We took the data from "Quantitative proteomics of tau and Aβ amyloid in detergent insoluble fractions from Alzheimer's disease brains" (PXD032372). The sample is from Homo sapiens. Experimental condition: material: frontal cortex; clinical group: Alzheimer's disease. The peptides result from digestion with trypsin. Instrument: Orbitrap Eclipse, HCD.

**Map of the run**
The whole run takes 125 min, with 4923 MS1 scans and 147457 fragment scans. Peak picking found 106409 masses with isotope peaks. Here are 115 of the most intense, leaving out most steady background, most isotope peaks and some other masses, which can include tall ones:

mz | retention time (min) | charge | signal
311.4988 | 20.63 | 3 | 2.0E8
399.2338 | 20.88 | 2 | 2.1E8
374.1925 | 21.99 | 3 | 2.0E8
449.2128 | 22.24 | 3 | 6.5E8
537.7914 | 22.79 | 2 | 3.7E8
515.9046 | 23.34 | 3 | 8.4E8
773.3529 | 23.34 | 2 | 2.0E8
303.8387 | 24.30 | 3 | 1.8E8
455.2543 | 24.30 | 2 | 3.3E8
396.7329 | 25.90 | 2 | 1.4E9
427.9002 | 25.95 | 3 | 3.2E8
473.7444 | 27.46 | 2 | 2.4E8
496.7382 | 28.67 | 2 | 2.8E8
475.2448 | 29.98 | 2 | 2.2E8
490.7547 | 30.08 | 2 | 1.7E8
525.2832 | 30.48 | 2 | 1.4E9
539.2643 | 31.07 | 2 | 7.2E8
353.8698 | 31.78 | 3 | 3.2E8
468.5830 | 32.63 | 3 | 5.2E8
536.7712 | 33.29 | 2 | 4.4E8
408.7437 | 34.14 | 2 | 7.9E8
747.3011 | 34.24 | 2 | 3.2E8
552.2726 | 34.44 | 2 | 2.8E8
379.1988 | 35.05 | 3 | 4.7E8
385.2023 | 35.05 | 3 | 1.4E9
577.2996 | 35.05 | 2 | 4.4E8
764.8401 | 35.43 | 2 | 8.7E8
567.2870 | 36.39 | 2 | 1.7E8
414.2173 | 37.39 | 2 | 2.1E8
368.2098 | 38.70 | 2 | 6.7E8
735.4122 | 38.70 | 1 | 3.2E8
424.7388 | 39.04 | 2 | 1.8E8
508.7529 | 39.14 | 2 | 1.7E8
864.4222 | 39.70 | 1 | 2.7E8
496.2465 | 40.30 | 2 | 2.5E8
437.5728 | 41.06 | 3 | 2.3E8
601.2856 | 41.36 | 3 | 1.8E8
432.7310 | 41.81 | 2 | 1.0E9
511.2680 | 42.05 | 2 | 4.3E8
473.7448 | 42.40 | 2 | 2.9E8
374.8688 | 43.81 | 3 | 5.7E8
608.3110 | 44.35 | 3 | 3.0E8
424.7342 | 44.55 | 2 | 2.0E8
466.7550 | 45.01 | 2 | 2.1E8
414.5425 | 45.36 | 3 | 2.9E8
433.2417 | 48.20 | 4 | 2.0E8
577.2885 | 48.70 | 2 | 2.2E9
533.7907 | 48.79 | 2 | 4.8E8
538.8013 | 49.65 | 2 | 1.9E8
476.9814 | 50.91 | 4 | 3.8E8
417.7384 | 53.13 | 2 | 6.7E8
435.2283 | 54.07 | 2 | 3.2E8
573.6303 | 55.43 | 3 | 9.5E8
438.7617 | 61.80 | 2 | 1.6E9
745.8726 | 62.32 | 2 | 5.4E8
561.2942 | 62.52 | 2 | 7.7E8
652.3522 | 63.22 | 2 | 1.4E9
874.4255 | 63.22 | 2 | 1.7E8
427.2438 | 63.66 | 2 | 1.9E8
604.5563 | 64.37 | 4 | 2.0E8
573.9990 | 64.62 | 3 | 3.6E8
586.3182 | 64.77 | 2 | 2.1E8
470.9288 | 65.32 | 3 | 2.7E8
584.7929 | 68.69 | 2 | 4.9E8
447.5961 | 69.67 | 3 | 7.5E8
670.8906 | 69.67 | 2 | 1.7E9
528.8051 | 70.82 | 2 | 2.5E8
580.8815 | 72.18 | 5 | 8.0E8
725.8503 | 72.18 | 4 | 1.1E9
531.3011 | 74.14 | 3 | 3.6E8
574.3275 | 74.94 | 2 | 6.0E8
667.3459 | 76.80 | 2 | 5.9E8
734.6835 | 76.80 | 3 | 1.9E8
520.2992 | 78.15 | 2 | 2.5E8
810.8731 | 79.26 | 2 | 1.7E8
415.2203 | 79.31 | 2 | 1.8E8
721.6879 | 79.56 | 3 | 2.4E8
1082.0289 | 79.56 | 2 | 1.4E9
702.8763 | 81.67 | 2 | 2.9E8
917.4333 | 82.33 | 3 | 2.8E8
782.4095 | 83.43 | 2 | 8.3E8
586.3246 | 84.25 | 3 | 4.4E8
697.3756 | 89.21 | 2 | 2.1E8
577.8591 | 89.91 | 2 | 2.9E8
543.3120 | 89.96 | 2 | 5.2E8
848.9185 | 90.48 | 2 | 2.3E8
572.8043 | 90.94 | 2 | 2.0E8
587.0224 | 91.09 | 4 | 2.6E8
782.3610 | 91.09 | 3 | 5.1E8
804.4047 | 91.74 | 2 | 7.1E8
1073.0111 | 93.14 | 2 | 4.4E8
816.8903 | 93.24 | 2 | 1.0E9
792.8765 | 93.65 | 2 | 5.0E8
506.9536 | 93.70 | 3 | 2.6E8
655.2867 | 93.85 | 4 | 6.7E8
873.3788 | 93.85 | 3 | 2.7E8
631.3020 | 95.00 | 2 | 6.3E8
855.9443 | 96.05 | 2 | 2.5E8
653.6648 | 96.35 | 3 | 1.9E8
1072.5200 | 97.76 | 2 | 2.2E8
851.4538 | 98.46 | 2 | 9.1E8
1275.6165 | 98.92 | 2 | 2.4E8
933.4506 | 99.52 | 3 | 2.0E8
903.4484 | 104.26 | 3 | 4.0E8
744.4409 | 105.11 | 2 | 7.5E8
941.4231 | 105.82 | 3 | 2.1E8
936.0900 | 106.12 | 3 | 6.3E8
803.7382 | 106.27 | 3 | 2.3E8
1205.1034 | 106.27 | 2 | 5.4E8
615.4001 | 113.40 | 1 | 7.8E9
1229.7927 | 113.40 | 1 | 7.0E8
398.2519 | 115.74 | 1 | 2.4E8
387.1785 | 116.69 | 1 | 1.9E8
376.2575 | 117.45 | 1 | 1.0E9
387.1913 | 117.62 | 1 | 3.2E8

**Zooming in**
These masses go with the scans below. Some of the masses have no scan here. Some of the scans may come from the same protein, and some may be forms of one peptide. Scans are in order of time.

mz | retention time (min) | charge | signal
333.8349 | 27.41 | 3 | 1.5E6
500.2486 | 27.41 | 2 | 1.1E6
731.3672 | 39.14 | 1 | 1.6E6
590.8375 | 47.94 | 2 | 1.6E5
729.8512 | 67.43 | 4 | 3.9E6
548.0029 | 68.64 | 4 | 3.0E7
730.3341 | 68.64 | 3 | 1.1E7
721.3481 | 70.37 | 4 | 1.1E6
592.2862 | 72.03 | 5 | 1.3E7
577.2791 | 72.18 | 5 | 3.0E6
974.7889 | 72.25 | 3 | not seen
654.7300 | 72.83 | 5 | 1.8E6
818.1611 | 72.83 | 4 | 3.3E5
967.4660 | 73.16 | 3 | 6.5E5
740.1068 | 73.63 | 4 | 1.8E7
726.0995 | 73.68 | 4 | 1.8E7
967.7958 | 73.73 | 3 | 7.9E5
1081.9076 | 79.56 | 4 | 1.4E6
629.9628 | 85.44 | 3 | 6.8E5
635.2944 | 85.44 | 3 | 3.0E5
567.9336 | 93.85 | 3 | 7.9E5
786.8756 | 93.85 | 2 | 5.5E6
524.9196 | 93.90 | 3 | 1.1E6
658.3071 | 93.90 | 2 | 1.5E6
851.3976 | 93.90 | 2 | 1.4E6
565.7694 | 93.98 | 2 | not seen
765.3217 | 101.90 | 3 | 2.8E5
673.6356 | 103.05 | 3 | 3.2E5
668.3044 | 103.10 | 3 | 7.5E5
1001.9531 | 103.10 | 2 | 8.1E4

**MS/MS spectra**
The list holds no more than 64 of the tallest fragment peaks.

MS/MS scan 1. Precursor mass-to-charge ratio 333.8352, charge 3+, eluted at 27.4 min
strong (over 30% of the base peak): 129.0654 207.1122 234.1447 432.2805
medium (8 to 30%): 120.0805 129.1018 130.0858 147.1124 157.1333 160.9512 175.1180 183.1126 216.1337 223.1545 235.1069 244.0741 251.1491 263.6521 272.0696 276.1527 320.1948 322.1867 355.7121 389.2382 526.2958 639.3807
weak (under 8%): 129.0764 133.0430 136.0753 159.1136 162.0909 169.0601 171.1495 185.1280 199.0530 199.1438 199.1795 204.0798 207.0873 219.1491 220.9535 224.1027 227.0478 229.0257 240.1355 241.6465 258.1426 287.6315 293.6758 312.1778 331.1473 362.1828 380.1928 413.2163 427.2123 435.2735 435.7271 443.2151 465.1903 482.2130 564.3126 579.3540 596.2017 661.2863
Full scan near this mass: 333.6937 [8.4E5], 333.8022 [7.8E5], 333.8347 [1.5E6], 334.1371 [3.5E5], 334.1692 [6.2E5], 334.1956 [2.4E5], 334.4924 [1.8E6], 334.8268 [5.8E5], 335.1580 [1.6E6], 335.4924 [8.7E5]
Ions assigned:
m/z 147.1124: y1
m/z 276.1527: y2
m/z 389.2382: y3
m/z 526.2958: y4
m/z 263.6521: y4 2+
m/z 639.3807: y5
m/z 320.1948: y5 2+
m/z 355.7121: y6 2+
m/z 435.7271: y7 2+
m/z 129.1018: y1-H2O
m/z 130.0858: y1-NH3
m/z 258.1426: y2-H2O
m/z 427.2123: y7-NH3 2+
m/z 272.0696: b2-H2O
m/z 322.1867: int ALH
m/z 362.1828: int HLE-H2O
m/z 380.1928: int HLE
m/z 435.2735: int ALHL
m/z 482.2130: int C(+57.02)ALH
m/z 133.0430: imm C(cam)
Top hit: EC(+57.02)ALHLEK
Match probability: 99%
Lower-ranked matches: none in contention
Source protein: Ferritin heavy chain (FTH1, P02794)

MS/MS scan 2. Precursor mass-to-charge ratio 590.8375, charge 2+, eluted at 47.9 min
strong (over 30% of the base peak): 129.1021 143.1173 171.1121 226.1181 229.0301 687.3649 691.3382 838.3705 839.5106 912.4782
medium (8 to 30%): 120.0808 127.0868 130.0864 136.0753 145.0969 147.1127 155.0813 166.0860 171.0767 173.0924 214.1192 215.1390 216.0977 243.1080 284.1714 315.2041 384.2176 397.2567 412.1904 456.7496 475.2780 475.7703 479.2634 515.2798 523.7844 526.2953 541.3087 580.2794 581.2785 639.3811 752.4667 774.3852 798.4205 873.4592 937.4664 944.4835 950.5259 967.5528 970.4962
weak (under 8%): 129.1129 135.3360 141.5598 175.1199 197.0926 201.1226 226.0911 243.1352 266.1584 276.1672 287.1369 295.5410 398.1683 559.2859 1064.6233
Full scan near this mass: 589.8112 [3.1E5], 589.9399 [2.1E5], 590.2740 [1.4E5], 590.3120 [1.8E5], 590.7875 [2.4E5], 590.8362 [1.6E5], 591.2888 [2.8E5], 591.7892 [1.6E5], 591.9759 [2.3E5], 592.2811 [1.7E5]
Ions assigned:
m/z 147.1127: y1
m/z 284.1714: y2
m/z 397.2567: y3
m/z 526.2953: y4
m/z 639.3811: y5
m/z 752.4667: y6
m/z 839.5106: y7
m/z 967.5528: y8
m/z 541.3087: y9 2+
m/z 214.1192: b2
m/z 129.1021: y1-H2O
m/z 130.0864: y1-NH3
m/z 950.5259: y8-NH3
m/z 475.2780: y8-H2O 2+
m/z 475.7703: y8-NH3 2+
m/z 197.0926: b2-NH3
m/z 412.1904: b4-NH3
Top hit: VNQSLLELHK
Match probability: 99%
Lower-ranked matches: none in contention
Source protein: Ferritin heavy chain (FTH1, P02794)

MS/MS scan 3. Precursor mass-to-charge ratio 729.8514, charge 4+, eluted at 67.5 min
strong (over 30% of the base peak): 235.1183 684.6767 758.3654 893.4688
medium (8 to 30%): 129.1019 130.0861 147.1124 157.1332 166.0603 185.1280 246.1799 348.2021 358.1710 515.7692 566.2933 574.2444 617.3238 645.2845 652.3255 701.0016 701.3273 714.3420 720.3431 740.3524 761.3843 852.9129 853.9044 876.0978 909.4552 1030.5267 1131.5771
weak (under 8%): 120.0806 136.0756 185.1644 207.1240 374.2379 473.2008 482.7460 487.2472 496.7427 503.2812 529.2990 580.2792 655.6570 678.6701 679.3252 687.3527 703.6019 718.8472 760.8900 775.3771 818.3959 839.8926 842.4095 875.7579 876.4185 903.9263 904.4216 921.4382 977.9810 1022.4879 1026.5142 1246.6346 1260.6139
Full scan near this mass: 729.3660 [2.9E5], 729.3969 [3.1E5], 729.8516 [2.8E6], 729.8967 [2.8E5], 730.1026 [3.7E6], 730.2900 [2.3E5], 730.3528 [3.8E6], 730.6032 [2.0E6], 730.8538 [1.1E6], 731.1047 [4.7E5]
Ions assigned:
m/z 147.1124: y1
m/z 246.1799: y2
m/z 374.2379: y3
m/z 503.2812: y4
m/z 617.3238: y5
m/z 893.4688: y7
m/z 1030.5267: y8
m/z 515.7692: y8 2+
m/z 1131.5771: y9
m/z 566.2933: y9 2+
m/z 1260.6139: y10
m/z 687.3527: y11 2+
m/z 760.8900: y12 2+
m/z 818.3959: y13 2+
m/z 720.3431: y17 3+
m/z 185.1280: b2
m/z 529.2990: b5
m/z 758.3654: b7
m/z 129.1019: y1-H2O
m/z 130.0861: y1-NH3
m/z 740.3524: b7-H2O
m/z 157.1332: a2
m/z 358.1710: int DKN
m/z 473.2008: int DKND
m/z 120.0806: imm F
m/z 136.0756: imm Y
Top hit: LATDKNDP(+15.99)HLC(+57.02)DFIETHYLNEQVK
Match probability: 55%
Lower-ranked matches: LATDKNDPH(+15.99)LC(+57.02)DFIETHYLNEQVK, 10%
Too few site-determining ions to place the modification firmly.
Source protein: Ferritin heavy chain (FTH1, P02794), if the peptide is right

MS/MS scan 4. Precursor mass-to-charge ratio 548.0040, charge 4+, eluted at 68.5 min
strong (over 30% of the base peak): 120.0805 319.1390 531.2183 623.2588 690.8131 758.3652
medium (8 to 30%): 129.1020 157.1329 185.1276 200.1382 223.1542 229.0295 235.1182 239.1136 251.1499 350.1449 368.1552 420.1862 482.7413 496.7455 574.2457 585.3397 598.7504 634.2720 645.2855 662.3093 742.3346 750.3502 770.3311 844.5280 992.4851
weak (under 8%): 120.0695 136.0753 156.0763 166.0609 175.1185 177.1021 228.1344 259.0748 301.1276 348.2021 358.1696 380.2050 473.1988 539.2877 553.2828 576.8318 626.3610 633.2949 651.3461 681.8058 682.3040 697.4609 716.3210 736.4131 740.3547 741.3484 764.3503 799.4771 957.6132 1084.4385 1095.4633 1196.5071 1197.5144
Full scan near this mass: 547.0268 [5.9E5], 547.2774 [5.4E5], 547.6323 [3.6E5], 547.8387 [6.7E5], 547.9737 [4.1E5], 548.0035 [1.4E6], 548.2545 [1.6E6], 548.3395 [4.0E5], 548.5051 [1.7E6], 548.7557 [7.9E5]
Ions assigned:
m/z 319.1390: y2
m/z 420.1862: y3
m/z 662.3093: y5
m/z 1084.4385: y8
m/z 1197.5144: y9
m/z 716.3210: y11 2+
m/z 185.1276: b2
m/z 758.3652: b7
m/z 992.4851: b9
m/z 496.7455: b9 2+
m/z 553.2828: b10 2+
m/z 633.2949: b11 2+
m/z 690.8131: b12 2+
m/z 764.3503: b13 2+
m/z 301.1276: y2-H2O
m/z 531.2183: y4-H2O
m/z 740.3547: b7-H2O
m/z 741.3484: b7-NH3
m/z 681.8058: b12-H2O 2+
m/z 682.3040: b12-NH3 2+
m/z 157.1329: a2
m/z 223.1542: int HL-CO
m/z 235.1182: int PH
m/z 239.1136: int TH
m/z 251.1499: int HL
m/z 348.2021: int PHL
m/z 350.1449: int DPH
m/z 358.1696: int DKN
m/z 368.1552: int ETH
m/z 473.1988: int DKND
m/z 623.2588: int PHLC(+57.02)D
m/z 770.3311: int PHLC(+57.02)DF
m/z 120.0805: imm F
m/z 136.0753: imm Y
Top hit: LATDKNDPHLC(+57.02)DFIETHY
Match probability: 99%
Lower-ranked matches: none in contention
Source protein: Ferritin heavy chain (FTH1, P02794)

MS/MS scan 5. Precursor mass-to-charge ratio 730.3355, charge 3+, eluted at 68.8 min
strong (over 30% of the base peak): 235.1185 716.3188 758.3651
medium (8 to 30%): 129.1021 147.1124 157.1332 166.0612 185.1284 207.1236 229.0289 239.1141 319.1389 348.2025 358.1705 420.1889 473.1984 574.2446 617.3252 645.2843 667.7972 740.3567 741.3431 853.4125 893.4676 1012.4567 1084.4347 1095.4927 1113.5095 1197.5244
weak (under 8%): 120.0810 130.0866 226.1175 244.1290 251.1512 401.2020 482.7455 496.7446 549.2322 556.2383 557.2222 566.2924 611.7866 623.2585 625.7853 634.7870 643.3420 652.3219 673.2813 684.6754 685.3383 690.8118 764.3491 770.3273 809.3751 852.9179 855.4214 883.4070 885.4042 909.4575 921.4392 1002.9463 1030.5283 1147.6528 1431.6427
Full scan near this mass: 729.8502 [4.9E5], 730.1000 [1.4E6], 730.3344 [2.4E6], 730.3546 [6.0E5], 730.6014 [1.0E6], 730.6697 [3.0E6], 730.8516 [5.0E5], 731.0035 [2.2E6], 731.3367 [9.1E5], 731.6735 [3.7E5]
Same neutral mass as scan 4, in a different charge state and at about the same time. The peaks in common include that scan's b9 2+, b12 2+, b13 2+, y2, y3, y8, y9 and y11 2+.
Ions assigned:
m/z 319.1389: y2
m/z 420.1889: y3
m/z 549.2322: y4
m/z 809.3751: y6
m/z 1084.4347: y8
m/z 1197.5244: y9
m/z 667.7972: y10 2+
m/z 1431.6427: y11
m/z 716.3188: y11 2+
m/z 1002.9463: y16 2+
m/z 185.1284: b2
m/z 401.2020: b4
m/z 643.3420: b6
m/z 758.3651: b7
m/z 855.4214: b8
m/z 496.7446: b9 2+
m/z 690.8118: b12 2+
m/z 764.3491: b13 2+
m/z 885.4042: b15 2+
m/z 740.3567: b7-H2O
m/z 741.3431: b7-NH3
m/z 157.1332: a2
m/z 207.1236: int PH-CO
m/z 235.1185: int PH
m/z 239.1141: int TH
m/z 244.1290: int DK
m/z 251.1512: int HL
m/z 348.2025: int PHL
m/z 358.1705: int DKN
m/z 473.1984: int DKND
m/z 623.2585: int PHLC(+57.02)D
m/z 770.3273: int PHLC(+57.02)DF
m/z 120.0810: imm F
Top hit: LATDKNDPHLC(+57.02)DFIETHY
Match probability: 99%
Lower-ranked matches: none in contention
Source protein: Ferritin heavy chain (FTH1, P02794)

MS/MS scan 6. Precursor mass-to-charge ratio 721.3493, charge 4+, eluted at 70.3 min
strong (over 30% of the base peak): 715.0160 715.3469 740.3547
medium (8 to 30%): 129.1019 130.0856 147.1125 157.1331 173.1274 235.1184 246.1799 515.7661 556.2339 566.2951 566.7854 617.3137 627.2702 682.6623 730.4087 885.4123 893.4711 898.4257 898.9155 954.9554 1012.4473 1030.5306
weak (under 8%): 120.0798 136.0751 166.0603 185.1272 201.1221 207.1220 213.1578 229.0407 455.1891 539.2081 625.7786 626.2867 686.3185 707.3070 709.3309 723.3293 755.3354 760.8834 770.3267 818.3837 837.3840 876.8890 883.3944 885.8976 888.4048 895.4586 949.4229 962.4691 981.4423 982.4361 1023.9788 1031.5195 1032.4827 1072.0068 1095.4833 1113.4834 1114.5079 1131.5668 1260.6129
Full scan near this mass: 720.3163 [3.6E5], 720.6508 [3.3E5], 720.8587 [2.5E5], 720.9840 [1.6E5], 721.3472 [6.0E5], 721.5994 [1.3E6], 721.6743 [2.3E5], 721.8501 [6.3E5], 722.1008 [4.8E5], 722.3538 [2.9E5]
Ions assigned:
m/z 147.1125: y1
m/z 246.1799: y2
m/z 617.3137: y5
m/z 730.4087: y6
m/z 893.4711: y7
m/z 1030.5306: y8
m/z 515.7661: y8 2+
m/z 1131.5668: y9
m/z 566.2951: y9 2+
m/z 1260.6129: y10
m/z 760.8834: y12 2+
m/z 818.3837: y13 2+
m/z 898.4257: y14 2+
m/z 954.9554: y15 2+
m/z 682.6623: y16 3+
m/z 1072.0068: y17 2+
m/z 715.0160: y17 3+
m/z 185.1272: b2
m/z 740.3547: b7
m/z 755.3354: b13 2+
m/z 129.1019: y1-H2O
m/z 130.0856: y1-NH3
m/z 723.3293: b7-NH3
m/z 157.1331: a2
m/z 207.1220: int PH-CO
m/z 235.1184: int PH
m/z 455.1891: int DKND(-18.01)
m/z 770.3267: int PHLC(+57.02)DF
m/z 120.0798: imm F
m/z 136.0751: imm Y
m/z 715.3469: y17 3+ 13C
Top hit: LATDKND(-18.01)PHLC(+57.02)DFIETHYLNEQVK
Match probability: 35%
Lower-ranked matches: LATD(-18.01)KNDPHLC(+57.02)DFIETHYLNEQVK, 35%; LAT(-18.01)DKNDPHLC(+57.02)DFIETHYLNEQVK, 20%
Too few site-determining ions to place the modification firmly.
Source protein: Ferritin heavy chain (FTH1, P02794)

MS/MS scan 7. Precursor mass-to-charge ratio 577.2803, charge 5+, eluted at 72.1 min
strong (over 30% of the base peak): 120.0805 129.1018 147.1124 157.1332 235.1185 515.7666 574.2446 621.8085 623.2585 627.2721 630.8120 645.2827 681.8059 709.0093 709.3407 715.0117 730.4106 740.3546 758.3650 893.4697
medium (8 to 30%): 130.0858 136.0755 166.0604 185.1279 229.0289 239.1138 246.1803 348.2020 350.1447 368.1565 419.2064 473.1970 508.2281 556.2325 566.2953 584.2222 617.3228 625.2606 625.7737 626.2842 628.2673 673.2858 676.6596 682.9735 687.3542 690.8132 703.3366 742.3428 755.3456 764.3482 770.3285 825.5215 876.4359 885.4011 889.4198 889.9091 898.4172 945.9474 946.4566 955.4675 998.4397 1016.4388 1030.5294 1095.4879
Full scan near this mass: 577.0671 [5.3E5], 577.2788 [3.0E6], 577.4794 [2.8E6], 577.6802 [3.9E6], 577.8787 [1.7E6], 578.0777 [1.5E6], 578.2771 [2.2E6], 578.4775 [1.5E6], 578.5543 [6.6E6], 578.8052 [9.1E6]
Ions assigned: no ion series assigned
Top hit: unidentified

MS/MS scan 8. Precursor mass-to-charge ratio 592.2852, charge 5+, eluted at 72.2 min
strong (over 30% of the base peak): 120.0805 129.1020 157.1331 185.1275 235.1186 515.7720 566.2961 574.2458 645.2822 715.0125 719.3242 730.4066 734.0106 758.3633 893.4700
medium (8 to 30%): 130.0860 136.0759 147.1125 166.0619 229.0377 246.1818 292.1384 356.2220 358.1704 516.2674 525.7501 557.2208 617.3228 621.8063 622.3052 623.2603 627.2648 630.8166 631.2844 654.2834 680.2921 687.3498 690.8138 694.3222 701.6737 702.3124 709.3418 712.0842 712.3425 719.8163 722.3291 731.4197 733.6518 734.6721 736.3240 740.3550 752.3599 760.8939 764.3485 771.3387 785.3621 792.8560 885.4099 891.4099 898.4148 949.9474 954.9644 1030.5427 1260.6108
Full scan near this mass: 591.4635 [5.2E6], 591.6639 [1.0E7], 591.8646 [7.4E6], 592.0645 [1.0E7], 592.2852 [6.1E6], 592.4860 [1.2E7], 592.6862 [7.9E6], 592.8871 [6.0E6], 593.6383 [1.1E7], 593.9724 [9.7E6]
Ions assigned:
m/z 147.1125: y1
m/z 246.1818: y2
m/z 617.3228: y5
m/z 730.4066: y6
m/z 893.4700: y7
m/z 1030.5427: y8
m/z 515.7720: y8 2+
m/z 566.2961: y9 2+
m/z 1260.6108: y10
m/z 630.8166: y10 2+
m/z 687.3498: y11 2+
m/z 760.8939: y12 2+
m/z 898.4148: y14 2+
m/z 954.9644: y15 2+
m/z 701.6737: y16 3+
m/z 734.0106: y17 3+
m/z 891.4099: y21 3+
m/z 185.1275: b2
m/z 758.3633: b7
m/z 719.3242: b12 2+
m/z 792.8560: b13 2+
m/z 129.1020: y1-H2O
m/z 130.0860: y1-NH3
m/z 621.8063: y10-H2O 2+
m/z 622.3052: y10-NH3 2+
m/z 740.3550: b7-H2O
m/z 157.1331: a2
m/z 292.1384: int PH(+57.02)
m/z 358.1704: int DKN
m/z 120.0805: imm F
m/z 136.0759: imm Y
Top hit: LATDKNDPH(+57.02)LC(+57.02)DFIETHYLNEQVK
Match probability: 70%
Lower-ranked matches: none in contention
Source protein: Ferritin heavy chain (FTH1, P02794), if the peptide is right

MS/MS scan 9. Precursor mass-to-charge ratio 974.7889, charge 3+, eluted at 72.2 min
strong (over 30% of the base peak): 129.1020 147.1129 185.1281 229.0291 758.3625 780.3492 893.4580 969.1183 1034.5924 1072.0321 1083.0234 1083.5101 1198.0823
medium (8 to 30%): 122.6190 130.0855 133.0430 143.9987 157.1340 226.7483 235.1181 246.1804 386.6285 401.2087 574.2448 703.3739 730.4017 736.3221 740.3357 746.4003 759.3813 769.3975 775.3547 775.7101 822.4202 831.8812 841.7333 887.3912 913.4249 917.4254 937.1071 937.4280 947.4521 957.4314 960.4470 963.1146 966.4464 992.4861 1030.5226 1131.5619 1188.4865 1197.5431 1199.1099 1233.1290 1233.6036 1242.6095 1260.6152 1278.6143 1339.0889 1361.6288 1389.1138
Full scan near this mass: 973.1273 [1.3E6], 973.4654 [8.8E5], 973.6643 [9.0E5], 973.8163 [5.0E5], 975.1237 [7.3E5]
Compared with scan 4, this peptide measures about 733.36 Da heavier. The peaks in common include scan 4's b2, b7 and b9. Moved by the same mass, divided by the ion's charge: scan 4's y11 2+ to 1083.0234 (y17 2+ here).
Ions assigned:
m/z 147.1129: y1
m/z 246.1804: y2
m/z 730.4017: y6
m/z 893.4580: y7
m/z 1030.5226: y8
m/z 1131.5619: y9
m/z 1260.6152: y10
m/z 1083.0234: y17 2+
m/z 1197.5431: y19 2+
m/z 913.4249: y22 3+
m/z 185.1281: b2
m/z 401.2087: b4
m/z 758.3625: b7
m/z 992.4861: b9
m/z 775.3547: b13 2+
m/z 831.8812: b14 2+
m/z 1339.0889: b22 2+
m/z 129.1020: y1-H2O
m/z 130.0855: y1-NH3
m/z 1242.6095: y10-H2O
m/z 957.4314: y15-NH3 2+
m/z 887.3912: b15-H2O 2+
m/z 157.1340: a2
m/z 969.1183: p-NH3 3+
m/z 235.1181: int PH
m/z 133.0430: imm C(cam)
Top hit: LATDKNDPHLC(+57.02)DFIETHYLNEQVK with a sodium ion in place of a proton (+21.982 Da); the site is not settled
Match probability: 90%
Lower-ranked matches: none in contention
Source protein: Ferritin heavy chain (FTH1, P02794)

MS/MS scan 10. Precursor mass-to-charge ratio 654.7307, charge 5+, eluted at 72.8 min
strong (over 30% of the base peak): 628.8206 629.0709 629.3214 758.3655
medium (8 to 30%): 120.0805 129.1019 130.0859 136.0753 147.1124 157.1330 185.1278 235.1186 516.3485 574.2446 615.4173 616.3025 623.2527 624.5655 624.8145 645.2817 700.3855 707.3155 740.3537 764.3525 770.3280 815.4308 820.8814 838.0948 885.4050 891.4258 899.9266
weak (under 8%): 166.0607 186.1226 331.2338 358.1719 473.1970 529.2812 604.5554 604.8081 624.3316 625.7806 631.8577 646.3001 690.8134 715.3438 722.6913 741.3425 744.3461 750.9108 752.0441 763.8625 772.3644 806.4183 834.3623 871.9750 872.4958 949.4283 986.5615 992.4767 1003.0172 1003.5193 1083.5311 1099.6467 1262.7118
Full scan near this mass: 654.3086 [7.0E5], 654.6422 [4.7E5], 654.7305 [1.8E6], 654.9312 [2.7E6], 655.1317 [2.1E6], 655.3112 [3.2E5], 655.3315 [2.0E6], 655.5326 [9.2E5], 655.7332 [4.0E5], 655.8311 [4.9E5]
Against scan 4, the neutral mass is about 1080.63 Da heavier. Shared peaks include that scan's b2, b7, b9, b12 2+ and b13 2+.
Ions assigned:
m/z 147.1124: y1
m/z 331.2338: y3
m/z 516.3485: y4
m/z 615.4173: y5
m/z 986.5615: y8
m/z 1099.6467: y9
m/z 1262.7118: y10
m/z 631.8577: y10 2+
m/z 700.3855: y11 2+
m/z 750.9108: y12 2+
m/z 815.4308: y13 2+
m/z 871.9750: y14 2+
m/z 1003.0172: y16 2+
m/z 838.0948: y20 3+
m/z 185.1278: b2
m/z 758.3655: b7
m/z 992.4767: b9
m/z 690.8134: b12 2+
m/z 764.3525: b13 2+
m/z 820.8814: b14 2+
m/z 885.4050: b15 2+
m/z 129.1019: y1-H2O
m/z 130.0859: y1-NH3
m/z 806.4183: y13-H2O 2+
m/z 740.3537: b7-H2O
m/z 741.3425: b7-NH3
m/z 157.1330: a2
m/z 235.1186: int PH
m/z 358.1719: int DKN
m/z 473.1970: int DKND
m/z 770.3280: int PHLC(+57.02)DF
m/z 120.0805: imm F
m/z 136.0753: imm Y
m/z 1003.5193: y16 2+ 13C
Top hit: LATDKNDPHLC(+57.02)DFIETHYLNEQVK(+57.02)AIK
Match probability: 90%
Lower-ranked matches: none in contention
Source protein: Ferritin heavy chain (FTH1, P02794)

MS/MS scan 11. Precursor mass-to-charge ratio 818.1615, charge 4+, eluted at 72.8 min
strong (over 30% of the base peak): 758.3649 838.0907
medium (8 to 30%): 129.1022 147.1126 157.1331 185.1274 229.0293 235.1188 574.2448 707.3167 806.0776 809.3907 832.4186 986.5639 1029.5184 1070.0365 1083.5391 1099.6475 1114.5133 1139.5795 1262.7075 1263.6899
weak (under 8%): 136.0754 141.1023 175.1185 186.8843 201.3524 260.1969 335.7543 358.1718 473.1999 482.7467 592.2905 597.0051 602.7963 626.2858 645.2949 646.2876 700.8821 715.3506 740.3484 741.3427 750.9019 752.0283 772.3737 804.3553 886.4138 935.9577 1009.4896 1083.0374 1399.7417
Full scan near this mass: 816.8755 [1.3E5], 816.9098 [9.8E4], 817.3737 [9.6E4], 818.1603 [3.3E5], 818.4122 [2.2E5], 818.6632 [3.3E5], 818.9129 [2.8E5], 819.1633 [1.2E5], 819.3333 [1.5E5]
Ions assigned:
m/z 147.1126: y1
m/z 260.1969: y2
m/z 986.5639: y8
m/z 1099.6475: y9
m/z 1262.7075: y10
m/z 750.9019: y12 2+
m/z 1083.0374: y17 2+
m/z 1139.5795: y18 2+
m/z 838.0907: y20 3+
m/z 185.1274: b2
m/z 758.3649: b7
m/z 129.1022: y1-H2O
m/z 740.3484: b7-H2O
m/z 741.3427: b7-NH3
m/z 157.1331: a2
m/z 235.1188: int PH
m/z 358.1718: int DKN
m/z 473.1999: int DKND
m/z 136.0754: imm Y
Top hit: LATDKNDPHLC(+57.02)DFIETHYLNEQVK(+57.02)AIK
Match probability: 20%
Lower-ranked matches: LATDKNDPHLC(+57.02)DFIETHYLNE(+57.02)QVKAIK, 15%
Too few site-determining ions to place the modification firmly.
Source protein: Ferritin heavy chain (FTH1, P02794), if the peptide is right

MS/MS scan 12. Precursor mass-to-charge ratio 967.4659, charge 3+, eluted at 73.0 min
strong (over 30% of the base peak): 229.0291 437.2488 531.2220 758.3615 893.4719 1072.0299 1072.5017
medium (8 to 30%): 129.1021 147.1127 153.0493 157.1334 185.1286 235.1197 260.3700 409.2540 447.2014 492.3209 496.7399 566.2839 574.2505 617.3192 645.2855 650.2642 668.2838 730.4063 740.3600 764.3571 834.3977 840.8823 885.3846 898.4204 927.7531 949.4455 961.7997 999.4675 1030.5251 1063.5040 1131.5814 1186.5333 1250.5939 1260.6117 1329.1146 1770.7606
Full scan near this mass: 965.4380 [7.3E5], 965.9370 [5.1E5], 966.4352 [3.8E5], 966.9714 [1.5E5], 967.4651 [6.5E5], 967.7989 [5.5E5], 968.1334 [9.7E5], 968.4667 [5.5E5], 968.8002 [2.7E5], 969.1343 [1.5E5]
Relative to scan 9, the neutral mass is about 21.97 Da lighter. Shared peaks include scan 9's b2, b7, y1, y6, y7, y8, y9 and y10. Moved by the same mass, divided by the ion's charge: that scan's b13 2+ to 764.3571, y17 2+ to 1072.0299, y19 2+ to 1186.5333.
Ions assigned:
m/z 147.1127: y1
m/z 617.3192: y5
m/z 730.4063: y6
m/z 893.4719: y7
m/z 1030.5251: y8
m/z 1131.5814: y9
m/z 566.2839: y9 2+
m/z 1260.6117: y10
m/z 898.4204: y14 2+
m/z 1072.0299: y17 2+
m/z 1186.5333: y19 2+
m/z 1250.5939: y20 2+
m/z 185.1286: b2
m/z 758.3615: b7
m/z 496.7399: b9 2+
m/z 764.3571: b13 2+
m/z 129.1021: y1-H2O
m/z 1063.5040: y17-NH3 2+
m/z 740.3600: b7-H2O
m/z 157.1334: a2
m/z 961.7997: p-NH3 3+
m/z 235.1197: int PH
Top hit: LATDKNDPHLC(+57.02)DFIETHYLNEQVK
Match probability: 99%
Lower-ranked matches: none in contention
Source protein: Ferritin heavy chain (FTH1, P02794)

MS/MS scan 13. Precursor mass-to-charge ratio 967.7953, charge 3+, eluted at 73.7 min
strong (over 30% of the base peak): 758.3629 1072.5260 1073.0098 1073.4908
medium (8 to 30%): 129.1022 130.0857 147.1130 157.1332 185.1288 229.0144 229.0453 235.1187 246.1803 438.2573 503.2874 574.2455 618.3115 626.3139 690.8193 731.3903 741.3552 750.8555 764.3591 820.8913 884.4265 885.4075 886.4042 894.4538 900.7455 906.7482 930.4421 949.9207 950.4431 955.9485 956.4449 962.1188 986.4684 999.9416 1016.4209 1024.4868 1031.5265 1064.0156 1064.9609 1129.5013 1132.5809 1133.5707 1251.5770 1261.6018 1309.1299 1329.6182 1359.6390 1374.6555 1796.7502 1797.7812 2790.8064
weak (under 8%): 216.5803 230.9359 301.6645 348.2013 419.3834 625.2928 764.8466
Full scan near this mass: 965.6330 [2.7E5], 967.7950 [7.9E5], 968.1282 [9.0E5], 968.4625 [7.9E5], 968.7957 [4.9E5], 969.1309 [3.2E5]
Against scan 12, the neutral mass is about 0.99 Da heavier. Shared peaks include that scan's b2, b7, b13 2+ and y1. Moved by the same mass: that scan's y5 to 618.3115, y6 to 731.3903, y7 to 894.4538, y8 to 1031.5265, y9 to 1132.5809.
Ions assigned:
m/z 147.1130: y1
m/z 246.1803: y2
m/z 503.2874: y4
m/z 618.3115: y5
m/z 731.3903: y6
m/z 894.4538: y7
m/z 1031.5265: y8
m/z 1132.5809: y9
m/z 1261.6018: y10
m/z 1072.5260: y17 2+
m/z 185.1288: b2
m/z 758.3629: b7
m/z 690.8193: b12 2+
m/z 764.3591: b13 2+
m/z 820.8913: b14 2+
m/z 885.4075: b15 2+
m/z 129.1022: y1-H2O
m/z 130.0857: y1-NH3
m/z 1064.0156: y17-NH3 2+
m/z 626.3139: b6-NH3
m/z 741.3552: b7-NH3
m/z 157.1332: a2
m/z 962.1188: p-NH3 3+
m/z 348.2013: int PHL
Top hit: LATDKNDPHLC(+57.02)DFIETHYLN(+0.98)EQVK
Match probability: 95%
Lower-ranked matches: none in contention
Source protein: Ferritin heavy chain (FTH1, P02794)

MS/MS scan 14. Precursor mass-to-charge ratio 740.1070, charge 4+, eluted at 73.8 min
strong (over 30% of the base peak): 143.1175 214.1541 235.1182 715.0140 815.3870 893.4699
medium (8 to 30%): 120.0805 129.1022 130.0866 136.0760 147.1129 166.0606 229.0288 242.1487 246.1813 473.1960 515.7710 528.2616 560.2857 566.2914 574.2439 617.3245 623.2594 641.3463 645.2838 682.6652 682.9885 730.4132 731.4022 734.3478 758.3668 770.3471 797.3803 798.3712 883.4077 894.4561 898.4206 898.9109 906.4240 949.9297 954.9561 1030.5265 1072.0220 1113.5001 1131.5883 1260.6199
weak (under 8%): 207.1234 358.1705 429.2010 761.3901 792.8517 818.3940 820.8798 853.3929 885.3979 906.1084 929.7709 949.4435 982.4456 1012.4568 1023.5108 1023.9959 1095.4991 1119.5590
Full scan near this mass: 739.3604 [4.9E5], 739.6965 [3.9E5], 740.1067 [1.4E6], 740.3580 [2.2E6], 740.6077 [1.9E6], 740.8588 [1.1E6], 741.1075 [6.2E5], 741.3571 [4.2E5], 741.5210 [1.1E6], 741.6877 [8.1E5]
Against scan 12, this peptide measures about 57.02 Da heavier. Shared peaks include scan 12's y6, y7, y8, y9, y9 2+, y10, y14 2+ and y17 2+. Moved by the same mass, divided by the ion's charge: that scan's b2 to 242.1487, b7 to 815.3870, b13 2+ to 792.8517.
Ions assigned:
m/z 147.1129: y1
m/z 246.1813: y2
m/z 617.3245: y5
m/z 730.4132: y6
m/z 893.4699: y7
m/z 1030.5265: y8
m/z 515.7710: y8 2+
m/z 1131.5883: y9
m/z 566.2914: y9 2+
m/z 1260.6199: y10
m/z 818.3940: y13 2+
m/z 898.4206: y14 2+
m/z 954.9561: y15 2+
m/z 1023.5108: y16 2+
m/z 682.6652: y16 3+
m/z 1072.0220: y17 2+
m/z 715.0140: y17 3+
m/z 906.1084: y22 3+
m/z 929.7709: y23 3+
m/z 242.1487: b2
m/z 815.3870: b7
m/z 792.8517: b13 2+
m/z 129.1022: y1-H2O
m/z 130.0866: y1-NH3
m/z 797.3803: b7-H2O
m/z 798.3712: b7-NH3
m/z 143.1175: a1
m/z 214.1541: a2
m/z 207.1234: int PH-CO
m/z 235.1182: int PH
m/z 358.1705: int DKN
m/z 473.1960: int DKND
m/z 623.2594: int PHLC(+57.02)D
m/z 120.0805: imm F
m/z 136.0760: imm Y
Top hit: (+57.02)-LATDKNDPHLC(+57.02)DFIETHYLNEQVK
Match probability: 80%
Lower-ranked matches: none in contention
Source protein: Ferritin heavy chain (FTH1, P02794), if the peptide is right

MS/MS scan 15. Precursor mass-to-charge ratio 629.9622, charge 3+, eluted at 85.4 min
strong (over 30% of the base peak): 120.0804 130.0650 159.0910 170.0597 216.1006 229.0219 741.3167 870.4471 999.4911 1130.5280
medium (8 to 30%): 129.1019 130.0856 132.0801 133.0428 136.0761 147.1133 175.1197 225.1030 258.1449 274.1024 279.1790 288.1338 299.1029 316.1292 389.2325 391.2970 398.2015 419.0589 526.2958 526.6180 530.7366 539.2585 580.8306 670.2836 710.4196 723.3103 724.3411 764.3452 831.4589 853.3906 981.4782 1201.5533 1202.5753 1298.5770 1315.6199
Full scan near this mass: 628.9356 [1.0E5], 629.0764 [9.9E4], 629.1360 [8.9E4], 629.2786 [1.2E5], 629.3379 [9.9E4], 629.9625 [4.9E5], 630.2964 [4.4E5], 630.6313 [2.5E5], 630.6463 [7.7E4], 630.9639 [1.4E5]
Against scan 1, the neutral mass is about 888.38 Da heavier. Shared peaks include that scan's y1, y3 and y4.
Ions assigned:
m/z 147.1133: y1
m/z 389.2325: y3
m/z 526.2958: y4
m/z 710.4196: y6
m/z 870.4471: y7
m/z 999.4911: y8
m/z 1130.5280: y9
m/z 1201.5533: y10
m/z 1315.6199: y11
m/z 316.1292: b2
m/z 129.1019: y1-H2O
m/z 130.0856: y1-NH3
m/z 258.1449: y2-H2O
m/z 981.4782: y8-H2O
m/z 1298.5770: y11-NH3
m/z 670.2836: b6-NH3
m/z 741.3167: b7-NH3
m/z 288.1338: a2
m/z 274.1024: int ESG
m/z 133.0428: imm C(cam)
m/z 159.0910: imm W
Top hit: WESGLNAMEC(+57.02)ALHLEK
Match probability: 99%
Lower-ranked matches: none in contention
Source protein: Ferritin heavy chain (FTH1, P02794)

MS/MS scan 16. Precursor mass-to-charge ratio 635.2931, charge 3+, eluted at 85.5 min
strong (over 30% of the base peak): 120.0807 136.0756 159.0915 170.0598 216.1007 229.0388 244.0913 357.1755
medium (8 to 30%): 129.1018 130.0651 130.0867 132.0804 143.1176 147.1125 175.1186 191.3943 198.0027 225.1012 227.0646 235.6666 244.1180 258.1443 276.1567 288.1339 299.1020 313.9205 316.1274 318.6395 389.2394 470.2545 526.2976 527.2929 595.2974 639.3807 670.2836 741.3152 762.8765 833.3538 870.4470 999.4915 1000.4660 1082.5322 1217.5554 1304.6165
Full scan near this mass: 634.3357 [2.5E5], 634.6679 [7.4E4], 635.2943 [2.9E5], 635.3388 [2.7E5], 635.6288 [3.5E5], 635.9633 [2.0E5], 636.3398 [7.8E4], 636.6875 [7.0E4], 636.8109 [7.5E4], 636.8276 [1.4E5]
Against scan 15, this peptide measures about 15.99 Da heavier. Shared peaks include that scan's b2, y1, y3, y4, y7 and y8. Moved by the same mass: scan 15's y10 to 1217.5554.
Ions assigned:
m/z 147.1125: y1
m/z 276.1567: y2
m/z 389.2394: y3
m/z 526.2976: y4
m/z 639.3807: y5
m/z 870.4470: y7
m/z 999.4915: y8
m/z 1217.5554: y10
m/z 316.1274: b2
m/z 129.1018: y1-H2O
m/z 130.0867: y1-NH3
m/z 258.1443: y2-H2O
m/z 1082.5322: y9-CH4SO
m/z 670.2836: b6-NH3
m/z 741.3152: b7-NH3
m/z 288.1339: a2
m/z 159.0915: imm W
Top hit: WESGLNAM(+15.99)EC(+57.02)ALHLEK
Match probability: 99%
Lower-ranked matches: none in contention
Source protein: Ferritin heavy chain (FTH1, P02794)

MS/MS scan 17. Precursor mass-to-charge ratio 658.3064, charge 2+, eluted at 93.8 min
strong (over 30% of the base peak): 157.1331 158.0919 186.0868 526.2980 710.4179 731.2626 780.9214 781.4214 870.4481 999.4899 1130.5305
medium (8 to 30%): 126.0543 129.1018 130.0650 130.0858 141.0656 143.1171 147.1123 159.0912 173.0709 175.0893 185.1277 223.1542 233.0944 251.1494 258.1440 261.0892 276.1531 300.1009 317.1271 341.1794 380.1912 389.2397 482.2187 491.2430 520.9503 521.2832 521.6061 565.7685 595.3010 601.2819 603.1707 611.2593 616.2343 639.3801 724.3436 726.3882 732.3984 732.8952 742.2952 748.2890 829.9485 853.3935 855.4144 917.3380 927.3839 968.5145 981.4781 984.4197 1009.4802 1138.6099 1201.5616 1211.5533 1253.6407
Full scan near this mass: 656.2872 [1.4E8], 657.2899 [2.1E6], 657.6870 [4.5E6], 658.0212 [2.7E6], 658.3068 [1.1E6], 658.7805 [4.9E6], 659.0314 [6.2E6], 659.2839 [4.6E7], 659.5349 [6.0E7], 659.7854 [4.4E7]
Compared with scan 1, this peptide measures about 316.11 Da heavier. Recurring here: scan 1's y1, y2, y3, y4 and y5.
Ions assigned:
m/z 147.1123: y1
m/z 276.1531: y2
m/z 389.2397: y3
m/z 526.2980: y4
m/z 639.3801: y5
m/z 710.4179: y6
m/z 870.4481: y7
m/z 999.4899: y8
m/z 1130.5305: y9
m/z 565.7685: y9 2+
m/z 1201.5616: y10
m/z 601.2819: y10 2+
m/z 186.0868: b2
m/z 317.1271: b3
m/z 927.3839: b8
m/z 129.1018: y1-H2O
m/z 130.0858: y1-NH3
m/z 258.1440: y2-H2O
m/z 981.4781: y8-H2O
m/z 491.2430: y8-H2O 2+
m/z 300.1009: b3-NH3
m/z 158.0919: a2
m/z 157.1331: int AL-CO
m/z 185.1277: int AL
m/z 223.1542: int LH-CO
m/z 233.0944: int ME-CO
m/z 251.1494: int LH
m/z 261.0892: int ME
m/z 380.1912: int HLE
m/z 482.2187: int C(+57.02)ALH
Top hit: NAMEC(+57.02)ALHLEK
Match probability: 99%
Lower-ranked matches: none in contention
Source protein: Ferritin heavy chain (FTH1, P02794)

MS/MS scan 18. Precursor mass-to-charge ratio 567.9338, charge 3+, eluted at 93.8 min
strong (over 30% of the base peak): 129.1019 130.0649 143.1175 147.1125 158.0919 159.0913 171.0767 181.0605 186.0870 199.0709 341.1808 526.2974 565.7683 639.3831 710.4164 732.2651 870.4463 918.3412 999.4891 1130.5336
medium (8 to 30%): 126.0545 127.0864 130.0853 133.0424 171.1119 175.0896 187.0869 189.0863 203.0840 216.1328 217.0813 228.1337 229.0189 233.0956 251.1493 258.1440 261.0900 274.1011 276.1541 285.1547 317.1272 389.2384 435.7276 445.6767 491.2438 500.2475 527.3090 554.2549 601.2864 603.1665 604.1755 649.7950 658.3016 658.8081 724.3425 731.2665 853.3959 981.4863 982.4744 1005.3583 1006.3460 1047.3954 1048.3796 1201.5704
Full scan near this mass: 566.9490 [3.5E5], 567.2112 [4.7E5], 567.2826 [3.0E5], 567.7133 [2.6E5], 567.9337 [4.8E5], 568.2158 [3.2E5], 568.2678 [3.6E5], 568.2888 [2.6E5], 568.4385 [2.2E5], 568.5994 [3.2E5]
Relative to scan 15, this peptide measures about 186.09 Da lighter. Shared peaks include scan 15's y1, y3, y4, y6, y7, y8, y9 and y10.
Ions assigned:
m/z 147.1125: y1
m/z 276.1541: y2
m/z 389.2384: y3
m/z 526.2974: y4
m/z 639.3831: y5
m/z 710.4164: y6
m/z 870.4463: y7
m/z 435.7276: y7 2+
m/z 999.4891: y8
m/z 500.2475: y8 2+
m/z 1130.5336: y9
m/z 565.7683: y9 2+
m/z 1201.5704: y10
m/z 601.2864: y10 2+
m/z 658.3016: y11 2+
m/z 217.0813: b2
m/z 274.1011: b3
m/z 129.1019: y1-H2O
m/z 130.0853: y1-NH3
m/z 258.1440: y2-H2O
m/z 981.4863: y8-H2O
m/z 491.2438: y8-H2O 2+
m/z 649.7950: y11-NH3 2+
m/z 199.0709: b2-H2O
m/z 554.2549: b6-H2O
m/z 189.0863: a2
m/z 143.1175: int GL-CO
m/z 158.0919: int NA-CO
m/z 171.1119: int GL
m/z 175.0896: int AM-CO
m/z 186.0870: int NA
m/z 203.0840: int AM
m/z 228.1337: int LN
m/z 233.0956: int ME-CO
m/z 251.1493: int LH
m/z 261.0900: int ME
m/z 285.1547: int GLN
m/z 317.1272: int NAM
m/z 133.0424: imm C(cam)
m/z 658.8081: y11 2+ 13C
Top hit: ESGLNAMEC(+57.02)ALHLEK
Match probability: 99%
Lower-ranked matches: none in contention
Source protein: Ferritin heavy chain (FTH1, P02794)

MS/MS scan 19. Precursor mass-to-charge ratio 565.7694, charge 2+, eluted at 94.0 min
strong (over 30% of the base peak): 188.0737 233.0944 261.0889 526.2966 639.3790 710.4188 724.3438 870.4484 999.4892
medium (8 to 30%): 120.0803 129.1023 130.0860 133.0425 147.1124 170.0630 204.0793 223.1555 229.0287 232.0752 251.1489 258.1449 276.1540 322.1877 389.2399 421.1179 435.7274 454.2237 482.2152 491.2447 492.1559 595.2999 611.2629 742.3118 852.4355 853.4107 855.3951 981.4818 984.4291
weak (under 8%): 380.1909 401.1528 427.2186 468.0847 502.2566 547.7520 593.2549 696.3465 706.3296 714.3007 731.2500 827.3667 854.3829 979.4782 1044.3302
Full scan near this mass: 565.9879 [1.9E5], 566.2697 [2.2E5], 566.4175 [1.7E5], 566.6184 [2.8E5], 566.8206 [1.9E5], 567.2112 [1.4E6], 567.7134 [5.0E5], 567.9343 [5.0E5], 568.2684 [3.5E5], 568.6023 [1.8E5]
Against scan 1, the neutral mass is about 131.04 Da heavier. Shared peaks include that scan's y1, y2, y3, y4, y5 and y7 2+.
Ions assigned:
m/z 147.1124: y1
m/z 276.1540: y2
m/z 389.2399: y3
m/z 526.2966: y4
m/z 639.3790: y5
m/z 710.4188: y6
m/z 870.4484: y7
m/z 435.7274: y7 2+
m/z 999.4892: y8
m/z 261.0889: b2
m/z 421.1179: b3
m/z 492.1559: b4
m/z 984.4291: b8
m/z 129.1023: y1-H2O
m/z 130.0860: y1-NH3
m/z 258.1449: y2-H2O
m/z 852.4355: y7-H2O
m/z 853.4107: y7-NH3
m/z 427.2186: y7-NH3 2+
m/z 981.4818: y8-H2O
m/z 491.2447: y8-H2O 2+
m/z 233.0944: a2
m/z 204.0793: int C(+57.02)A-CO
m/z 223.1555: int LH-CO
m/z 232.0752: int C(+57.02)A
m/z 251.1489: int LH
m/z 322.1877: int ALH
m/z 380.1909: int HLE
m/z 482.2152: int C(+57.02)ALH
m/z 133.0425: imm C(cam)
Top hit: MEC(+57.02)ALHLEK
Match probability: 99%
Lower-ranked matches: none in contention
Source protein: Ferritin heavy chain (FTH1, P02794)

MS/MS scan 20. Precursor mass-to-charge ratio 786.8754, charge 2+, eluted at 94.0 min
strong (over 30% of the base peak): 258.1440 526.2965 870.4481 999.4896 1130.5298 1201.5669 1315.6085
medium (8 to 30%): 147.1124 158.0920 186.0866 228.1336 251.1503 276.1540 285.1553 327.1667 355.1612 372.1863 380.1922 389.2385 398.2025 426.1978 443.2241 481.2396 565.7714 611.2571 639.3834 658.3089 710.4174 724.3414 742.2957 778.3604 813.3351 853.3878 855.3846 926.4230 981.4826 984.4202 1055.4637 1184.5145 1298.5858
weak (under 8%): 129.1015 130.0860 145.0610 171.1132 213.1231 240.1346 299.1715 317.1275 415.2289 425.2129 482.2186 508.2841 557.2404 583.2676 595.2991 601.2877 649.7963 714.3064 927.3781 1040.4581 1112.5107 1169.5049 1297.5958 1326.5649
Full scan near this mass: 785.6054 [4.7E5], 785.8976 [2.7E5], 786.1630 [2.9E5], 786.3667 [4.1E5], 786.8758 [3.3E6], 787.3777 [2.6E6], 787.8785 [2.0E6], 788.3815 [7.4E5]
Relative to scan 18, this peptide measures about 129.04 Da lighter. The two peak together, so the shorter may have broken off the longer in the ion source. Shared peaks include scan 18's y6, y7, y8, y9, y9 2+, y10, y10 2+ and y11 2+. Moved by the same mass: scan 18's b3 to 145.0610 (b2 here).
Ions assigned:
m/z 147.1124: y1
m/z 276.1540: y2
m/z 389.2385: y3
m/z 526.2965: y4
m/z 639.3834: y5
m/z 710.4174: y6
m/z 870.4481: y7
m/z 999.4896: y8
m/z 1130.5298: y9
m/z 565.7714: y9 2+
m/z 1201.5669: y10
m/z 601.2877: y10 2+
m/z 1315.6085: y11
m/z 658.3089: y11 2+
m/z 145.0610: b2
m/z 258.1440: b3
m/z 372.1863: b4
m/z 443.2241: b5
m/z 1184.5145: b11
m/z 1297.5958: b12
m/z 129.1015: y1-H2O
m/z 130.0860: y1-NH3
m/z 508.2841: y4-H2O
m/z 981.4826: y8-H2O
m/z 1112.5107: y9-H2O
m/z 1298.5858: y11-NH3
m/z 649.7963: y11-NH3 2+
m/z 240.1346: b3-H2O
m/z 355.1612: b4-NH3
m/z 425.2129: b5-H2O
m/z 426.1978: b5-NH3
m/z 557.2404: b6-NH3
m/z 415.2289: a5
m/z 778.3604: p-NH3 2+
m/z 158.0920: int NA-CO
m/z 171.1132: int GL
m/z 186.0866: int NA
m/z 228.1336: int LN
m/z 251.1503: int LH
m/z 285.1553: int GLN
m/z 299.1715: int LNA
m/z 317.1275: int NAM
m/z 380.1922: int HLE
m/z 482.2186: int C(+57.02)ALH
Top hit: SGLNAMEC(+57.02)ALHLEK
Match probability: 99%
Lower-ranked matches: none in contention
Source protein: Ferritin heavy chain (FTH1, P02794)

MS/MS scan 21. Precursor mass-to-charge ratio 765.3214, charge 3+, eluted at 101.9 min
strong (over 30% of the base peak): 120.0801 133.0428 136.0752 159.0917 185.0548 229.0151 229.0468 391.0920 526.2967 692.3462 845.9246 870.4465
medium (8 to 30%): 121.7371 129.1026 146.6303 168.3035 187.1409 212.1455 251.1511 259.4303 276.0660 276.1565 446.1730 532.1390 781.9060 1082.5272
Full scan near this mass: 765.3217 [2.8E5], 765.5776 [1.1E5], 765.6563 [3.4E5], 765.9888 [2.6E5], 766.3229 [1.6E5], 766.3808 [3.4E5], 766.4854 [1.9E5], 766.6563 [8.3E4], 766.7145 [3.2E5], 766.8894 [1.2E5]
Relative to scan 16, the neutral mass is about 390.08 Da heavier. Shared peaks include scan 16's y2, y4 and y7.
Ions assigned:
m/z 276.1565: y2
m/z 526.2967: y4
m/z 870.4465: y7
m/z 276.0660: b2
m/z 391.0920: b3
m/z 129.1026: y1-H2O
m/z 1082.5272: y9-CH4SO
m/z 133.0428: a1
m/z 159.0917: imm W
Top hit: C(+57.02)DDWESGLNAM(+15.99)EC(+57.02)ALHLEK
Match probability: 75%
Lower-ranked matches: C(+57.02)DDW(+15.99)ESGLNAMEC(+57.02)ALHLEK, 15%
Too few site-determining ions to place the modification firmly.
Source protein: Ferritin heavy chain (FTH1, P02794)

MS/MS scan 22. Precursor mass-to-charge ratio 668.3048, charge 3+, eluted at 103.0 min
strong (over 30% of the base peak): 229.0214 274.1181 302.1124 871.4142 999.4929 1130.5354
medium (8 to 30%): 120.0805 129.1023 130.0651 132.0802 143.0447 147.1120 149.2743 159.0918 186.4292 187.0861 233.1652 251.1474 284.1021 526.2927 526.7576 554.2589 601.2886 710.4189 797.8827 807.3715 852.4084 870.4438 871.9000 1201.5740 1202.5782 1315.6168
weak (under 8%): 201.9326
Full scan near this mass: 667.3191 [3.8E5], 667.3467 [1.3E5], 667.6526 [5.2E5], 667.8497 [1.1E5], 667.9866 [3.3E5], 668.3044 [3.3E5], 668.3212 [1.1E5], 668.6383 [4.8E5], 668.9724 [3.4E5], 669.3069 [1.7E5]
Compared with scan 15, this peptide measures about 115.03 Da heavier. Recurring here: scan 15's y1, y4, y6, y7, y8, y9, y10 and y11.
Ions assigned:
m/z 147.1120: y1
m/z 526.2927: y4
m/z 710.4189: y6
m/z 870.4438: y7
m/z 999.4929: y8
m/z 1130.5354: y9
m/z 1201.5740: y10
m/z 601.2886: y10 2+
m/z 1315.6168: y11
m/z 302.1124: b2
m/z 129.1023: y1-H2O
m/z 284.1021: b2-H2O
m/z 274.1181: a2
m/z 159.0918: imm W
m/z 1202.5782: y10 13C
Top hit: DWESGLNAMEC(+57.02)ALHLEK
Match probability: 99%
Lower-ranked matches: none in contention
Source protein: Ferritin heavy chain (FTH1, P02794)

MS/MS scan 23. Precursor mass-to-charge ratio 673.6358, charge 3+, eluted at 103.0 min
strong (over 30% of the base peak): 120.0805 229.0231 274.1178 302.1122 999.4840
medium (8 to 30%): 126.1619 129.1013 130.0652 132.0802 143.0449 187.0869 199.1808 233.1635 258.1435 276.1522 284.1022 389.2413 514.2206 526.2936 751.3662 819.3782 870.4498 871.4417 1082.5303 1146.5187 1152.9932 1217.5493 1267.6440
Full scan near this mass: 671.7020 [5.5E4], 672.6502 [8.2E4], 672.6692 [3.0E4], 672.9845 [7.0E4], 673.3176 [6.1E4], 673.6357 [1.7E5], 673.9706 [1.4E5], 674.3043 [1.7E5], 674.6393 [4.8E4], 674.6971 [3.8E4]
Against scan 22, this peptide measures about 15.99 Da heavier. Recurring here: scan 22's b2, y4, y7 and y8. Shifted by that mass: scan 22's y9 to 1146.5187, y10 to 1217.5493.
Ions assigned:
m/z 276.1522: y2
m/z 389.2413: y3
m/z 526.2936: y4
m/z 870.4498: y7
m/z 999.4840: y8
m/z 1146.5187: y9
m/z 1217.5493: y10
m/z 751.3662: y13 2+
m/z 302.1122: b2
m/z 129.1013: y1-H2O
m/z 258.1435: y2-H2O
m/z 130.0652: y2-NH3 2+
m/z 284.1022: b2-H2O
m/z 274.1178: a2
Top hit: DWESGLNAM(+15.99)EC(+57.02)ALHLEK
Match probability: 99%
Lower-ranked matches: none in contention
Source protein: Ferritin heavy chain (FTH1, P02794)

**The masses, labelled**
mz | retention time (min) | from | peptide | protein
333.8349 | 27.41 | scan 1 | EC(+57.02)ALHLEK | FTH1
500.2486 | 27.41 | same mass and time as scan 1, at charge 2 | EC(+57.02)ALHLEK | FTH1
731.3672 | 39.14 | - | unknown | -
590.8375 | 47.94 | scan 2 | VNQSLLELHK | FTH1
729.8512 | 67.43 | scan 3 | LATDKNDP(+15.99)HLC(+57.02)DFIETHYLNEQVK (uncertain) | FTH1, if the peptide is right
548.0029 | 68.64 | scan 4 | LATDKNDPHLC(+57.02)DFIETHY | FTH1
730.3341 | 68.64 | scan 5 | LATDKNDPHLC(+57.02)DFIETHY | FTH1
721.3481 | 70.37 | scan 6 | LATDKND(-18.01)PHLC(+57.02)DFIETHYLNEQVK (site uncertain) | FTH1
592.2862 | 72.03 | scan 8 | LATDKNDPH(+57.02)LC(+57.02)DFIETHYLNEQVK (uncertain) | FTH1, if the peptide is right
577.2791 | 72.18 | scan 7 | unknown | -
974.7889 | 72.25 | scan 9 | LATDKNDPHLC(+57.02)DFIETHYLNEQVK with a sodium ion in place of a proton (+21.982 Da); the site is not settled | FTH1
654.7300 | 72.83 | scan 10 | LATDKNDPHLC(+57.02)DFIETHYLNEQVK(+57.02)AIK | FTH1
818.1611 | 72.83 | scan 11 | LATDKNDPHLC(+57.02)DFIETHYLNEQVK(+57.02)AIK (only a guess) | FTH1, if the peptide is right
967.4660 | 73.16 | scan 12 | LATDKNDPHLC(+57.02)DFIETHYLNEQVK | FTH1
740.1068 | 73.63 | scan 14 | (+57.02)-LATDKNDPHLC(+57.02)DFIETHYLNEQVK (uncertain) | FTH1, if the peptide is right
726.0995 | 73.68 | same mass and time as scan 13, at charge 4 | LATDKNDPHLC(+57.02)DFIETHYLN(+0.98)EQVK | FTH1
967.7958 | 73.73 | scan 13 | LATDKNDPHLC(+57.02)DFIETHYLN(+0.98)EQVK | FTH1
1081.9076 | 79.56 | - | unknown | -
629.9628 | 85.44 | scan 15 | WESGLNAMEC(+57.02)ALHLEK | FTH1
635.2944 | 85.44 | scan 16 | WESGLNAM(+15.99)EC(+57.02)ALHLEK | FTH1
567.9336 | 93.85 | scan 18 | ESGLNAMEC(+57.02)ALHLEK | FTH1
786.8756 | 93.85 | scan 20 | SGLNAMEC(+57.02)ALHLEK | FTH1
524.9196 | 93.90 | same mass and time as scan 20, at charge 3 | SGLNAMEC(+57.02)ALHLEK | FTH1
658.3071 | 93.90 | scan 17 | NAMEC(+57.02)ALHLEK | FTH1
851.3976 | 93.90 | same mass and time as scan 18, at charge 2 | ESGLNAMEC(+57.02)ALHLEK | FTH1
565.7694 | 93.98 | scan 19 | MEC(+57.02)ALHLEK | FTH1
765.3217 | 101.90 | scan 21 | C(+57.02)DDWESGLNAM(+15.99)EC(+57.02)ALHLEK (site uncertain) | FTH1
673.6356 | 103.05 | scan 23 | DWESGLNAM(+15.99)EC(+57.02)ALHLEK | FTH1
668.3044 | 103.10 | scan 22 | DWESGLNAMEC(+57.02)ALHLEK | FTH1
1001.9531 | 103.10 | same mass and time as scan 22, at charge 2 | DWESGLNAMEC(+57.02)ALHLEK | FTH1

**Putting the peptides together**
- Scans 1, 2, 4, 5, 6, 9, 10, 12, 13, 15, 16, 17, 18, 19, 20, 21, 22 and 23: 12 peptides of Ferritin heavy chain (FTH1, P02794). These scans cover residues 91-109 and 111-147 of its 183 residues. Scans 3, 8, 11 and 14 may belong here too.